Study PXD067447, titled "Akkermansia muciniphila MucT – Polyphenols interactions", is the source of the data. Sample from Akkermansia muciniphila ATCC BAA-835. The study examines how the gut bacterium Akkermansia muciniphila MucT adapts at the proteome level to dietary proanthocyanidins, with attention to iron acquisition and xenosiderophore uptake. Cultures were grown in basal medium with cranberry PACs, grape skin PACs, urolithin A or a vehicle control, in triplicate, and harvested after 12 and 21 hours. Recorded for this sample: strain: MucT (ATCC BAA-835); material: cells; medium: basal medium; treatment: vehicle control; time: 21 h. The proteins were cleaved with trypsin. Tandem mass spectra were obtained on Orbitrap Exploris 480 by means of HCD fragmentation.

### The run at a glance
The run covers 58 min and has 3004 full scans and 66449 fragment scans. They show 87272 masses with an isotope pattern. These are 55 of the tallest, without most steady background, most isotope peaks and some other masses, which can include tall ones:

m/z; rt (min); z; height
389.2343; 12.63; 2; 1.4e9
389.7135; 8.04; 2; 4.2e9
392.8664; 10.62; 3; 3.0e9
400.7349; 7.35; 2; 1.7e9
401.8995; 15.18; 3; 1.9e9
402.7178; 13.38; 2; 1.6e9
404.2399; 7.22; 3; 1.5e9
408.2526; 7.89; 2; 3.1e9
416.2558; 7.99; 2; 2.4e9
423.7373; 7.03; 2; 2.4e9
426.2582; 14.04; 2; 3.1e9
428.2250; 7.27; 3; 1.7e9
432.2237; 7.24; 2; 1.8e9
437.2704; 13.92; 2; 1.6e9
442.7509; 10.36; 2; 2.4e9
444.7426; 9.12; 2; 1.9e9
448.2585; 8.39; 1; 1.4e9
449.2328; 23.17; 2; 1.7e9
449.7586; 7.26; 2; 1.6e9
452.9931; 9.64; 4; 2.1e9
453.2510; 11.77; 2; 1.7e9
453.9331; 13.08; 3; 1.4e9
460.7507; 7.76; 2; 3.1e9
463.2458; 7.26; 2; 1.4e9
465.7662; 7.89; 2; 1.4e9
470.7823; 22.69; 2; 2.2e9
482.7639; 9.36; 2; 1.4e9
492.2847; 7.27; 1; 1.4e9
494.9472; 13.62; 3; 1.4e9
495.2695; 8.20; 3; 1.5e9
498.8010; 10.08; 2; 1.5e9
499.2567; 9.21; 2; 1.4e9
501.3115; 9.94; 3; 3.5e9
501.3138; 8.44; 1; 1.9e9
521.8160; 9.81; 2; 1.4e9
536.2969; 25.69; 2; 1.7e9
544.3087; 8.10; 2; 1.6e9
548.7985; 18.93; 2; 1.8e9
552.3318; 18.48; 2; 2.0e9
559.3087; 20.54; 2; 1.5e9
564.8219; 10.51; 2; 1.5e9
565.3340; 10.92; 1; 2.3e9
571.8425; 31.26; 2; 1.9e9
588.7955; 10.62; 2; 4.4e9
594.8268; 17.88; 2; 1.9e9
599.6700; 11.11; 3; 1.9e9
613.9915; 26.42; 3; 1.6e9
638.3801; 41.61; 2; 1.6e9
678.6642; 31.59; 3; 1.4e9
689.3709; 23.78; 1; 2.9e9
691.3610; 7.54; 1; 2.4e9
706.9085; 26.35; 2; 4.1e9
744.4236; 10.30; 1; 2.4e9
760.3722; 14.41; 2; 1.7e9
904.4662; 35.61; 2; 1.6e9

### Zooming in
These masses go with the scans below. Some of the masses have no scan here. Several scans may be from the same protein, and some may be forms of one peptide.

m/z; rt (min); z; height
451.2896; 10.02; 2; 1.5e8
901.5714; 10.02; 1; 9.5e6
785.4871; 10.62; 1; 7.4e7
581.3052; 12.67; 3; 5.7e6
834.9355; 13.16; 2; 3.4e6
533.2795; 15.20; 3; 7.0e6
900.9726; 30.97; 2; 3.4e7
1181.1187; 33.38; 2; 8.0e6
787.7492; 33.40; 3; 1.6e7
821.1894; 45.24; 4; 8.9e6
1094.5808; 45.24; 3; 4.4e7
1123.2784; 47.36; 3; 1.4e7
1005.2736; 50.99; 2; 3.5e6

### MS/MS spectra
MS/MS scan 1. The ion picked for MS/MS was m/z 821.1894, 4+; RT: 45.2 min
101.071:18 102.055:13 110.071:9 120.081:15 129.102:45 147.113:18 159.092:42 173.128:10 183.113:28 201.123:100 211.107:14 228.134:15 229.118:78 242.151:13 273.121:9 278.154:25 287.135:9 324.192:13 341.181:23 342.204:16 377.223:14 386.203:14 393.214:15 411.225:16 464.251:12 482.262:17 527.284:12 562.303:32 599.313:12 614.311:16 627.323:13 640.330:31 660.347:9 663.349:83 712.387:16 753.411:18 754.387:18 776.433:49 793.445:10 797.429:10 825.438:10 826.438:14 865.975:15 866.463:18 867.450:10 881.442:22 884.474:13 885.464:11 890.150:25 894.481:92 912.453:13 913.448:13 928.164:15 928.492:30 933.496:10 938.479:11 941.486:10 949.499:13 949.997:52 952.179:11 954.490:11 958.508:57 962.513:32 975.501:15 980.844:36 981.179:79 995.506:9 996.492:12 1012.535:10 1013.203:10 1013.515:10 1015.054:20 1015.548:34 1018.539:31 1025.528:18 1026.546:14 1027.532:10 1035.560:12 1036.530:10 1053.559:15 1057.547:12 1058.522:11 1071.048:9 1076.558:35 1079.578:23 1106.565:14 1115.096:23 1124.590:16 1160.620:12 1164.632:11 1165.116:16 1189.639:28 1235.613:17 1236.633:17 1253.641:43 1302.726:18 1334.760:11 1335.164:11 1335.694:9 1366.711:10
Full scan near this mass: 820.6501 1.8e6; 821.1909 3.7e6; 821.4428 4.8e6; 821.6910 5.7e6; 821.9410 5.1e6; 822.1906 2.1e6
Assigned peaks: 101.07 is imm Q | 102.06 is a1 | 129.10 is y1-H2O | 147.11 is y1 | 159.09 is imm W | 201.12 is a2 | 211.11 is b2-H2O | 228.13 is internal-LN | 229.12 is b2 | 242.15 is internal-IQ | 273.12 is internal-SAN | 278.15 is y2 | 287.14 is internal-TGQ | 324.19 is b3-H2O | 341.18 is internal-PDK | 342.20 is b3 | 377.22 is y3 | 386.20 is internal-ISAN | 411.23 is b4-H2O | 482.26 is b5-H2O | 527.28 is b10^2 | 562.30 is y5 | 614.31 is b6 | 627.32 is b12^2 | 640.33 is internal-PDKVAE | 663.35 is y6 | 776.43 is y7 | 865.98 is y15^2 | 885.46 is y16-H2O^2 | 890.15 is y24^3 | 894.48 is y16^2 | 928.16 is y25^3 | 928.49 is y25^3 isotope | 949.50 is y17-H2O^2 | 950.00 is y17-NH3^2 | 954.49 is b9 | 958.51 is y17^2 | 962.51 is y8 | 980.84 is y27^3 | 981.18 is y27^3 isotope | 1015.05 is y18^2 | 1015.55 is y18^2 isotope | 1018.54 is y28^3 | 1035.56 is b10-H2O | 1036.53 is b10-NH3 | 1053.56 is b10 | 1071.05 is y19-NH3^2 | 1076.56 is y9 | 1079.58 is y19^2 | 1115.10 is y20^2 | 1124.59 is b11 | 1160.62 is b22^2 | 1164.63 is y21^2 | 1189.64 is y10 | 1235.61 is b12-H2O | 1253.64 is b12 | 1302.73 is y11 | 1366.71 is b13
Suggested sequence: EVISANPDKVAEIQGGNEKLLNWLTGQVMK
How sure: 99%
Runners-up: n/a
Source protein: Aspartyl/glutamyl-tRNA(Asn/Gln) amidotransferase subunit B (gatB, B2UMA7)

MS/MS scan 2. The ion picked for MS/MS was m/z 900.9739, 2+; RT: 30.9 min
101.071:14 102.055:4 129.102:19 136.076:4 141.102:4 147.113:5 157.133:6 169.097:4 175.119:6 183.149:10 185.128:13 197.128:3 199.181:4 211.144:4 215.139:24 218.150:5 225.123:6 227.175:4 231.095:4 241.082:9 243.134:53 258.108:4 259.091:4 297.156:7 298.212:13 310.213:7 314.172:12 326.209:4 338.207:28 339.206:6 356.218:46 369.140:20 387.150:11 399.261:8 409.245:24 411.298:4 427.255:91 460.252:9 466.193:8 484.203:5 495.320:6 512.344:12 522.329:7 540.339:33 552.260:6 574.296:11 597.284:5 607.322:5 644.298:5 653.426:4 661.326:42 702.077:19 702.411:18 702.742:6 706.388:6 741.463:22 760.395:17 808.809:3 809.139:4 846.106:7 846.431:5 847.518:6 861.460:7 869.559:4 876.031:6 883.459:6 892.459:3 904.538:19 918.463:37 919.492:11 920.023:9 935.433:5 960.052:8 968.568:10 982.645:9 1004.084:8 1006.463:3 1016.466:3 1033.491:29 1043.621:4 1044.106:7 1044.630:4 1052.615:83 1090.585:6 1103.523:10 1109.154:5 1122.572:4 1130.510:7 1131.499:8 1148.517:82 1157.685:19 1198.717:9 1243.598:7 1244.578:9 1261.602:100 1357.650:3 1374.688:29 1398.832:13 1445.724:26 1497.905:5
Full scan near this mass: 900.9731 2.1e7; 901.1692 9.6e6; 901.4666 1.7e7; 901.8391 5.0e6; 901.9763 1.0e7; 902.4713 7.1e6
Assigned peaks: 101.07 is imm Q | 102.06 is a1 | 129.10 is y1-H2O | 147.11 is y1 | 157.13 is internal-IA-CO | 185.13 is internal-IA | 199.18 is internal-LI-CO | 215.14 is a2 | 218.15 is y2 | 225.12 is b2-H2O | 227.18 is internal-LI | 243.13 is b2 | 298.21 is internal-LIA | 338.21 is b3-H2O | 356.22 is b3 | 399.26 is a4 | 409.25 is b4-H2O | 411.30 is internal-LIAI | 427.26 is b4 | 460.25 is y4 | 512.34 is a5 | 522.33 is b5-H2O | 540.34 is b5 | 574.30 is y5 | 644.30 is y6-NH3 | 653.43 is b6 | 661.33 is y6 | 760.40 is y7 | 892.46 is p-NH3^2 | 918.46 is y9 | 1016.47 is y10-NH3 | 1033.49 is y10 | 1130.51 is y11-H2O | 1131.50 is y11-NH3 | 1148.52 is y11 | 1243.60 is y12-H2O | 1244.58 is y12-NH3 | 1261.60 is y12 | 1357.65 is y13-NH3 | 1374.69 is y13 | 1445.72 is y14
Suggested sequence: ELIAIIDDGTVSNNQAK
How sure: 99%
Runners-up: n/a
Source protein: Aspartyl/glutamyl-tRNA(Asn/Gln) amidotransferase subunit B (gatB, B2UMA7)

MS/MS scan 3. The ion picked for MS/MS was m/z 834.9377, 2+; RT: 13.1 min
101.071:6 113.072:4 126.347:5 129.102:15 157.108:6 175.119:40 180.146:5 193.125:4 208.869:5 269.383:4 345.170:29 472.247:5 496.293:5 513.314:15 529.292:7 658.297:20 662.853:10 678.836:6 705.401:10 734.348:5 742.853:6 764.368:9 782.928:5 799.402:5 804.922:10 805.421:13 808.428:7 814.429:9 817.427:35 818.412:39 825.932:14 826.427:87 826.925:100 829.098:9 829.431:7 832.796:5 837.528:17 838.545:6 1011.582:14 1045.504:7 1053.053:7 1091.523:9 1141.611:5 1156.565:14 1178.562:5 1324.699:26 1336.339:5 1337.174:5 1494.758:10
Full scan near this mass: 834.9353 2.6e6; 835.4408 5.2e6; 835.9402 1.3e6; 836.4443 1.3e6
Assigned peaks: 157.11 is y1-H2O | 175.12 is y1 | 345.17 is b3 | 496.29 is y5-NH3 | 513.31 is y5 | 658.30 is b6 | 662.85 is y12^2 | 825.93 is p-H2O^2 | 826.43 is p-NH3^2 | 826.93 is p-NH3^2 isotope | 837.53 is y8 | 1011.58 is y9 | 1156.57 is b10 | 1324.70 is y12 | 1494.76 is b14
Suggested sequence: GMRPSEC[Propionamide]PVKPGAIR
How sure: 40%
Runners-up: n/a
Source protein: Aspartyl/glutamyl-tRNA(Asn/Gln) amidotransferase subunit B (gatB, B2UMA7), if the peptide is right

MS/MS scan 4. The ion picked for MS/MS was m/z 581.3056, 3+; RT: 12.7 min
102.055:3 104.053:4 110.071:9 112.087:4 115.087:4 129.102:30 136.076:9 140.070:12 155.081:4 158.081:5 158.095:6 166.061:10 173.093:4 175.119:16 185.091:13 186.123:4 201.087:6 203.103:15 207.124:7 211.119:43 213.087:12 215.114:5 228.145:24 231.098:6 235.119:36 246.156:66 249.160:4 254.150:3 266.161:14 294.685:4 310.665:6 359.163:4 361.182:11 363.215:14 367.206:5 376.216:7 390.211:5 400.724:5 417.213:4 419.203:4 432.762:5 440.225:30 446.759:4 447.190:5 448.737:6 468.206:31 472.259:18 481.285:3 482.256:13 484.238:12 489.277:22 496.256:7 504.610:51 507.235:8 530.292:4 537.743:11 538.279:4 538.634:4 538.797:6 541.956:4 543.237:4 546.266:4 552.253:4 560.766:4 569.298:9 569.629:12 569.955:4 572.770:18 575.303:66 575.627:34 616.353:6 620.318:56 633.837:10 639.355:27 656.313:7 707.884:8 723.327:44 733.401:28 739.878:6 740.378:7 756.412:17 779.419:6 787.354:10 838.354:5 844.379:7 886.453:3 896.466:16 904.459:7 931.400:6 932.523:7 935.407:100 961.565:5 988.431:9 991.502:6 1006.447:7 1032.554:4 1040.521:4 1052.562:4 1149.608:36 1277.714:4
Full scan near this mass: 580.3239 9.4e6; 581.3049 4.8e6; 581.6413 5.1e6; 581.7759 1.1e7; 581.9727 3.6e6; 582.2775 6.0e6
Assigned peaks: no ion series assigned
Suggested sequence: no reliable match
A peptide near this m/z would explain some peaks: ARPDCIMGSGR (2+), giving 175.12 is y1 | 228.15 is b2 | 440.23 is b4 | 507.24 is y5 | 543.24 is b5 | 620.32 is y6 | 723.33 is y7 | 787.35 is b7 | 838.35 is y8 | 844.38 is b8 | 935.41 is y9 | 988.43 is b10

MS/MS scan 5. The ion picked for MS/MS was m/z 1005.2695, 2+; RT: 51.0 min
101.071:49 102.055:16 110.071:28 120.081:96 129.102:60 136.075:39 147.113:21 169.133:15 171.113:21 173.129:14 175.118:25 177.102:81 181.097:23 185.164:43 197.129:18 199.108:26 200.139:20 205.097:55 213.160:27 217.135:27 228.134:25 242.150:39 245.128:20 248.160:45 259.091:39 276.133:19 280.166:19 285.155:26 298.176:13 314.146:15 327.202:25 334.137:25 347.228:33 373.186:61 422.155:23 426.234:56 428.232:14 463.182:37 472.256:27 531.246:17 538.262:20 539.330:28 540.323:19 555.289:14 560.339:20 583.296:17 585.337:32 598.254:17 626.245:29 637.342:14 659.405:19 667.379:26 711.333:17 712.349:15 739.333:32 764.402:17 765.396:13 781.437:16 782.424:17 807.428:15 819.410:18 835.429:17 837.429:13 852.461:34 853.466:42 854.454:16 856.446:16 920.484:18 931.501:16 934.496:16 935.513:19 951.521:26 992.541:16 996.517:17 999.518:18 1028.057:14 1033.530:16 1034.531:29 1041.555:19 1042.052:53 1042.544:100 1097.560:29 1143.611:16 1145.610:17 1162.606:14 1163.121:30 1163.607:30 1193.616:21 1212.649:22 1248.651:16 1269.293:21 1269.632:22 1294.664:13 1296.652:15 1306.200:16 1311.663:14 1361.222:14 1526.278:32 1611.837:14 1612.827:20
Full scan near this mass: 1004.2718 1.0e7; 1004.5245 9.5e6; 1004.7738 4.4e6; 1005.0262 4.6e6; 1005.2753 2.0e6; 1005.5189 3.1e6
Assigned peaks: no ion series assigned
Suggested sequence: unidentified
A peptide near this m/z would explain some peaks: GFEEYLPTVQLQNAVLQPFQVTNTMNKFDVNVVTK (4+), giving 147.11 is y1 | 205.10 is b2 | 248.16 is y2 | 334.14 is b3 | 347.23 is y3 | 463.18 is b4 | 560.34 is y5 | 626.25 is b5 | 659.41 is y6 | 739.33 is b6

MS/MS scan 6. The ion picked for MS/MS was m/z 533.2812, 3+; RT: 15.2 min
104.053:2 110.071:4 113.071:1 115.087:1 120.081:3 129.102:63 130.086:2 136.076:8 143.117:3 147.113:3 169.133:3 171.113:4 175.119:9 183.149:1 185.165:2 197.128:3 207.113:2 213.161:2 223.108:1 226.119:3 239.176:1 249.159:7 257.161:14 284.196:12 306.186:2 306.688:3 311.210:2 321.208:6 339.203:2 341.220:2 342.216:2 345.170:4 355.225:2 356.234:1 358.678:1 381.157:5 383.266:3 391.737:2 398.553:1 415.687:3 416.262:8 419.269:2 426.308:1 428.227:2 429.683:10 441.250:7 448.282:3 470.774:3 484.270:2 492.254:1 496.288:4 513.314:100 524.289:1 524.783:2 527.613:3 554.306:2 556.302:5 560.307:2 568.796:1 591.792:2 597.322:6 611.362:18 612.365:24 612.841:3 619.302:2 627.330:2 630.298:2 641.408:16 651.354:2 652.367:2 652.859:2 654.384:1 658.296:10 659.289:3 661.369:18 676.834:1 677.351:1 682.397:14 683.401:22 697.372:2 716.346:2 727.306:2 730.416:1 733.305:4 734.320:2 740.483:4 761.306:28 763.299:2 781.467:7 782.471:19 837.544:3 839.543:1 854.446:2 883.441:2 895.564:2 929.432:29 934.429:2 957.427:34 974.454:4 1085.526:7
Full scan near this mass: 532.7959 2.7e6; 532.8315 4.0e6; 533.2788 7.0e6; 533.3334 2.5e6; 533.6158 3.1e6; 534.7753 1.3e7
Assigned peaks: 104.05 is imm M | 169.13 is internal-PV-CO | 175.12 is y1 | 197.13 is internal-PV | 226.12 is internal-PGA | 257.16 is y5^2 | 321.21 is y6^2 | 339.20 is internal-PGAI | 342.22 is y3-NH3 | 345.17 is b3 | 381.16 is b7^2 | 416.26 is y4 | 419.27 is y8^2 | 429.68 is b8^2 | 470.77 is y9^2 | 496.29 is y5-NH3 | 513.31 is y5 | 591.79 is b11^2 | 641.41 is y6 | 658.30 is b6 | 740.48 is y7 | 761.31 is b7 | 929.43 is a9 | 957.43 is b9 | 1085.53 is b10
Suggested sequence: GMRPSECPVKPGAIR
How sure: 99%
Runners-up: n/a
Source protein: Aspartyl/glutamyl-tRNA(Asn/Gln) amidotransferase subunit B (gatB, B2UMA7)
Apparently also in the isolation window: GLIVAPPRGGK (2+), giving 147.11 is y1 | 171.11 is b2 | 284.20 is b3 | 383.27 is b4 | 611.36 is y6 | 682.40 is y7 | 781.47 is y8

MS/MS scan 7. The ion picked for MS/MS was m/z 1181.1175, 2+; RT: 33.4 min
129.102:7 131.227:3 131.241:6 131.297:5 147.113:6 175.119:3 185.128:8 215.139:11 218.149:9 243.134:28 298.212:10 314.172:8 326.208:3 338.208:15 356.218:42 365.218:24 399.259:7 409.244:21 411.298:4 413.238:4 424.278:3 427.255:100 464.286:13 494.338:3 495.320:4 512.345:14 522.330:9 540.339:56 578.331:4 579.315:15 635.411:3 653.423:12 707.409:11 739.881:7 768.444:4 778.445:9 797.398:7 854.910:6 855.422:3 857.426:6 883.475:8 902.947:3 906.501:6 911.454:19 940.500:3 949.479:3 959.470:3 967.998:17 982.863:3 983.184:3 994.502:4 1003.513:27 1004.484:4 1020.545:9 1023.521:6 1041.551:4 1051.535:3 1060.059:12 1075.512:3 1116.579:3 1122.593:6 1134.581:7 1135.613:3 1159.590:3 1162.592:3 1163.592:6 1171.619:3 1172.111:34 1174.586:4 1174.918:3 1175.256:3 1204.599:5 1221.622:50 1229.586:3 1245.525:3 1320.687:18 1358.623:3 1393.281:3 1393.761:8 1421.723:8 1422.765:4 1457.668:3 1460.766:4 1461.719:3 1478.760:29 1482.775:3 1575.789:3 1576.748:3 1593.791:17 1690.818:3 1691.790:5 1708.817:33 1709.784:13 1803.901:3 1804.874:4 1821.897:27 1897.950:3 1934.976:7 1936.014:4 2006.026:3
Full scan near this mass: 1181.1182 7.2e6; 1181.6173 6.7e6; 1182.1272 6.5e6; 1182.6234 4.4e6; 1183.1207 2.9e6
Relative to scan 2, the neutral mass is about 560.29 Da heavier. Recurring here: that scan's b2, b3, b4, b5, b6, y1 and y2. Shifted by that mass: that scan's y4 to 1020.55 (y9 here), y5 to 1134.58 (y10 here), y6 to 1221.62 (y11 here), y7 to 1320.69 (y12 here), y9 to 1478.76 (y14 here).
Assigned peaks: 129.10 is y1-H2O | 147.11 is y1 | 185.13 is internal-IA | 215.14 is a2 | 218.15 is y2 | 243.13 is b2 | 298.21 is internal-LIA | 338.21 is b3-H2O | 356.22 is b3 | 365.22 is y3 | 399.26 is a4 | 409.24 is b4-H2O | 411.30 is internal-LIAI | 413.24 is internal-AIID | 427.26 is b4 | 464.29 is y4 | 512.35 is a5 | 522.33 is b5-H2O | 540.34 is b5 | 579.32 is y5 | 635.41 is b6-H2O | 653.42 is b6 | 707.41 is y6 | 739.88 is y14^2 | 768.44 is b7 | 778.45 is y7 | 797.40 is y15^2 | 854.91 is y16^2 | 883.48 is b8 | 902.95 is y17-NH3^2 | 906.50 is y8 | 911.45 is y17^2 | 940.50 is b9 | 949.48 is b18^2 | 959.47 is y18-NH3^2 | 968.00 is y18^2 | 994.50 is y19-H2O^2 | 1003.51 is y19^2 | 1020.55 is y9 | 1041.55 is b10 | 1051.54 is y20-NH3^2 | 1060.06 is y20^2 | 1122.59 is b11-H2O | 1134.58 is y10 | 1172.11 is p-H2O^2 | 1204.60 is y11-NH3 | 1221.62 is y11 | 1320.69 is y12 | 1421.72 is y13 | 1460.77 is y14-H2O | 1461.72 is y14-NH3 | 1478.76 is y14 | 1575.79 is y15-H2O | 1576.75 is y15-NH3 | 1593.79 is y15 | 1690.82 is y16-H2O | 1691.79 is y16-NH3 | 1708.82 is y16 | 1803.90 is y17-H2O | 1804.87 is y17-NH3 | 1821.90 is y17 | 1897.95 is b18 | 1934.98 is y18 | 2006.03 is y19
Suggested sequence: ELIAIIDDGTVSNNQAKDVFAK
How sure: 99%
Runners-up: n/a
Source protein: Aspartyl/glutamyl-tRNA(Asn/Gln) amidotransferase subunit B (gatB, B2UMA7)

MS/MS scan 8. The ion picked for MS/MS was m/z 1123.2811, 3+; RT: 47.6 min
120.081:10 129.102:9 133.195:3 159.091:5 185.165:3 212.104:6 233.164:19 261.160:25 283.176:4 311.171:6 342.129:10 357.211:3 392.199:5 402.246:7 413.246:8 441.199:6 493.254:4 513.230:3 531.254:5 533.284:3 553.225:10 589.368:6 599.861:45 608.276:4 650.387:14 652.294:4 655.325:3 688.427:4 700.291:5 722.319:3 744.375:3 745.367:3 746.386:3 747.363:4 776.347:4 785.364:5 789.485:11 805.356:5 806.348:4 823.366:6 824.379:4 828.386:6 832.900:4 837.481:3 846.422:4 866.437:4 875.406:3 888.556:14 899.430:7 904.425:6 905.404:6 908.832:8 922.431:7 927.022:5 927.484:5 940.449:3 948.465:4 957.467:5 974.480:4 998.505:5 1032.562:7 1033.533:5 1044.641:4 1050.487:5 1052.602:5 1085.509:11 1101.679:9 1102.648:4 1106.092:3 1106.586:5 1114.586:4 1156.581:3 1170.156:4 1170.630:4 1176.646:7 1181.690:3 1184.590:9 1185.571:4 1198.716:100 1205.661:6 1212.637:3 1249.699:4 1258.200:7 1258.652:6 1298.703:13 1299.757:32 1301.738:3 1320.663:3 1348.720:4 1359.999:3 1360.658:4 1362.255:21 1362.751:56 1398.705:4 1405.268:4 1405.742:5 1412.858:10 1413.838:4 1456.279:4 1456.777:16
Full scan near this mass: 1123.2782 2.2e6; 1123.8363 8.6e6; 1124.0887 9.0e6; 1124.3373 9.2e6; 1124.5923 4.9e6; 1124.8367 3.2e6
Assigned peaks: no ion series assigned
Suggested sequence: unknown

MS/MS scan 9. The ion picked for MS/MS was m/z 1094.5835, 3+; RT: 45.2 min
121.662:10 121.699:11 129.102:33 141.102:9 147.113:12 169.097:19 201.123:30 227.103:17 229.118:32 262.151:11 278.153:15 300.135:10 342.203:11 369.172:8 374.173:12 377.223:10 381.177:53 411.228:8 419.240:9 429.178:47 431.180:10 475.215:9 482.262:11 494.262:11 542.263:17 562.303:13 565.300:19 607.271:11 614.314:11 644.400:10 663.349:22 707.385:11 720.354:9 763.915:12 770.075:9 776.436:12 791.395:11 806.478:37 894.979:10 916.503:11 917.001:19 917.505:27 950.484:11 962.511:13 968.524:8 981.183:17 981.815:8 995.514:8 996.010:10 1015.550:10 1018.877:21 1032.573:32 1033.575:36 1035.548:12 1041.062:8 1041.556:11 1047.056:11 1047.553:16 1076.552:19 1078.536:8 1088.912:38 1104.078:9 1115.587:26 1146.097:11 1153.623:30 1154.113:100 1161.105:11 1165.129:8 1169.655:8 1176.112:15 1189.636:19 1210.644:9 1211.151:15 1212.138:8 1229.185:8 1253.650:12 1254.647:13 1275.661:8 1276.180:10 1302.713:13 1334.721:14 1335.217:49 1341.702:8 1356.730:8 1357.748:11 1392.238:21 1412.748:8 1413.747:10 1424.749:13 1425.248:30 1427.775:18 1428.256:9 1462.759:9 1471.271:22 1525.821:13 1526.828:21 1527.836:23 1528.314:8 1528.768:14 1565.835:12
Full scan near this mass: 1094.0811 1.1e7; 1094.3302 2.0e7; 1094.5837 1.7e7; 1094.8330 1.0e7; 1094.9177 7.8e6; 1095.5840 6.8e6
The same neutral mass as scan 1, at another charge and at about the same time. The peaks in common include scan 1's y3, y5, y6, y7, y8, y9, y10 and y11.
Assigned peaks: 129.10 is y1-H2O | 147.11 is y1 | 201.12 is a2 | 229.12 is b2 | 278.15 is y2 | 342.20 is b3 | 377.22 is y3 | 411.23 is b4-H2O | 482.26 is b5-H2O | 562.30 is y5 | 614.31 is b6 | 663.35 is y6 | 776.44 is y7 | 962.51 is y8 | 1035.55 is b10-H2O | 1047.06 is b20^2 | 1047.55 is b20^2 isotope | 1076.55 is y9 | 1088.91 is p-NH3^3 | 1189.64 is y10 | 1253.65 is b12 | 1254.65 is b12 isotope | 1302.71 is y11 | 1334.72 is y24^2
Suggested sequence: EVISANPDKVAEIQGGNEKLLNWLTGQVMK
How sure: 90%
Runners-up: n/a
Source protein: Aspartyl/glutamyl-tRNA(Asn/Gln) amidotransferase subunit B (gatB, B2UMA7)
Apparently also in the isolation window: KLPPEAAVPEPPADIPAMEIPEFTPAVHAGLWENLPKPFR (4+), giving 419.24 is y3 | 806.48 is b8 | 1032.57 is b10 | 1412.75 is b14 | 1427.78 is y12 | 1525.82 is b15

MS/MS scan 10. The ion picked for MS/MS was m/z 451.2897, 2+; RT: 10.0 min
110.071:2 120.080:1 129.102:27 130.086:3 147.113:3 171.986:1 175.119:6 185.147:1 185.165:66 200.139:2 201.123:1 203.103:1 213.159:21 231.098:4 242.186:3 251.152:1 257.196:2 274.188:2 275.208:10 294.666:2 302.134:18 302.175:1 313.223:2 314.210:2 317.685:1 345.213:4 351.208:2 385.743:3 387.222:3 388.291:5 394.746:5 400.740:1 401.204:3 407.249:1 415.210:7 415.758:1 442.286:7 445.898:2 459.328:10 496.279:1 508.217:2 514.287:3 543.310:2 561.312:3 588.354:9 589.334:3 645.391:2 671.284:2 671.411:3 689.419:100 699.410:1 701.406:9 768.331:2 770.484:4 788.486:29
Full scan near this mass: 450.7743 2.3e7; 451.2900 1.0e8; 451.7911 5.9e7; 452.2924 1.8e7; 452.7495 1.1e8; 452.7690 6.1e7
Assigned peaks: 129.10 is y1-H2O | 130.09 is y1-NH3 | 147.11 is y1 | 185.17 is a2 | 201.12 is internal-VT | 203.10 is internal-TE-CO | 213.16 is b2 | 231.10 is internal-TE | 242.19 is internal-LK | 257.20 is y2-H2O | 275.21 is y2 | 302.13 is internal-TEA | 313.22 is internal-ALK | 314.21 is b3 | 345.21 is y6^2 | 385.74 is y7-H2O^2 | 388.29 is y3 | 394.75 is y7^2 | 401.20 is internal-VTEA | 442.29 is p-H2O^2 | 459.33 is y4 | 496.28 is b5-H2O | 514.29 is b5 | 671.41 is y6-H2O | 689.42 is y6 | 770.48 is y7-H2O | 788.49 is y7
Suggested sequence: IVTEALKK
How sure: 99%
Runners-up: n/a
Source protein: Aspartyl/glutamyl-tRNA(Asn/Gln) amidotransferase subunit B (gatB, B2UMA7)

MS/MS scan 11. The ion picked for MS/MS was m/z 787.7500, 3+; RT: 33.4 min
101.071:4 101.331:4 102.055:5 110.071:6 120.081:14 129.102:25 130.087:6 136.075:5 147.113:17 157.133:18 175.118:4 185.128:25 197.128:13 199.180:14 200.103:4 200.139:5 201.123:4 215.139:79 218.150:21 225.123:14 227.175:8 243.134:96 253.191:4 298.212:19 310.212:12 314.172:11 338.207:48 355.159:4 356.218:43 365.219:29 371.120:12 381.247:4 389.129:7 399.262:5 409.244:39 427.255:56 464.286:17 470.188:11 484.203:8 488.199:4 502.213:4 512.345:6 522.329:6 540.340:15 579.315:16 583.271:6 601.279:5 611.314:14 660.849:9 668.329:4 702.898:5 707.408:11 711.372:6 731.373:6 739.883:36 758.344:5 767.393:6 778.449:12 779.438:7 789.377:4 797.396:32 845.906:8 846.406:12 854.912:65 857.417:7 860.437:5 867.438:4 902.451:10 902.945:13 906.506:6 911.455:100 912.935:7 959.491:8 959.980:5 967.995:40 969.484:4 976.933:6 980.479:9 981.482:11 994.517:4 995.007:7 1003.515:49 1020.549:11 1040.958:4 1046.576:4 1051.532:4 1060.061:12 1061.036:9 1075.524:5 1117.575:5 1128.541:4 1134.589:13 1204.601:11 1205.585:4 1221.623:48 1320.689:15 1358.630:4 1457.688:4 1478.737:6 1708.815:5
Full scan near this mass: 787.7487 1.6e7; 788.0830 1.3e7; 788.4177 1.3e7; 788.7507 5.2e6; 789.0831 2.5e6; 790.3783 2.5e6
Same neutral mass as scan 7, at another charge and at about the same time. The peaks in common include that scan's y14^2, y15^2, y16, y16^2, y17^2, y18^2, y19^2 and y20^2.
Assigned peaks: 101.07 is imm Q | 102.06 is a1 | 120.08 is imm F | 129.10 is y1-H2O | 130.09 is y1-NH3 | 147.11 is y1 | 157.13 is internal-IA-CO | 185.13 is internal-IA | 199.18 is internal-LI-CO | 200.10 is internal-QA | 200.14 is y2-H2O | 201.12 is y2-NH3 | 215.14 is a2 | 218.15 is y2 | 225.12 is b2-H2O | 227.18 is internal-LI | 243.13 is b2 | 298.21 is internal-LIA | 338.21 is b3-H2O | 356.22 is b3 | 365.22 is y3 | 389.13 is internal-DDGT | 399.26 is a4 | 409.24 is b4-H2O | 427.26 is b4 | 464.29 is y4 | 512.35 is a5 | 522.33 is b5-H2O | 540.34 is b5 | 579.32 is y5 | 611.31 is y11^2 | 660.85 is y12^2 | 707.41 is y6 | 711.37 is y13^2 | 731.37 is y14-NH3^2 | 739.88 is y14^2 | 778.45 is y7 | 797.40 is y15^2 | 845.91 is y16-H2O^2 | 846.41 is y16-H2O^2 isotope | 854.91 is y16^2 | 902.45 is y17-H2O^2 | 902.95 is y17-NH3^2 | 906.51 is y8 | 911.46 is y17^2 | 968.00 is y18^2 | 994.52 is y19-H2O^2 | 995.01 is y19-NH3^2 | 1003.52 is y19^2 | 1020.55 is y9 | 1051.53 is y20-NH3^2 | 1060.06 is y20^2 | 1134.59 is y10 | 1204.60 is y11-NH3 | 1221.62 is y11 | 1320.69 is y12 | 1708.82 is y16
Suggested sequence: ELIAIIDDGTVSNNQAKDVFAK
How sure: 99%
Runners-up: n/a
Source protein: Aspartyl/glutamyl-tRNA(Asn/Gln) amidotransferase subunit B (gatB, B2UMA7)

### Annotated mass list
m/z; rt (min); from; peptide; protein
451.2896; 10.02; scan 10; IVTEALKK; gatB
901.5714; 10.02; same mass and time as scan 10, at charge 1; IVTEALKK; gatB
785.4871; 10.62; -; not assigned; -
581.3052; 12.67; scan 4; not assigned; -
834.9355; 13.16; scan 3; GMRPSEC[Propionamide]PVKPGAIR (only a guess); gatB, if the peptide is right
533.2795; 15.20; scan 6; GMRPSECPVKPGAIR; gatB
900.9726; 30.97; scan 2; ELIAIIDDGTVSNNQAK; gatB
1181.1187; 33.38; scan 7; ELIAIIDDGTVSNNQAKDVFAK; gatB
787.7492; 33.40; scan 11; ELIAIIDDGTVSNNQAKDVFAK; gatB
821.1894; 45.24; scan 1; EVISANPDKVAEIQGGNEKLLNWLTGQVMK; gatB
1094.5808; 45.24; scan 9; EVISANPDKVAEIQGGNEKLLNWLTGQVMK; gatB
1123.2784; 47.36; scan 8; not assigned; -
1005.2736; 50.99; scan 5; not assigned; -

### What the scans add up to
- Scans 1, 2, 6, 7, 9, 10 and 11: 5 peptides of Aspartyl/glutamyl-tRNA(Asn/Gln) amidotransferase subunit B (gatB, B2UMA7). These scans cover residues 369-405, 437-466 and 476-483 of its 488 residues. Scan 3 may belong here too.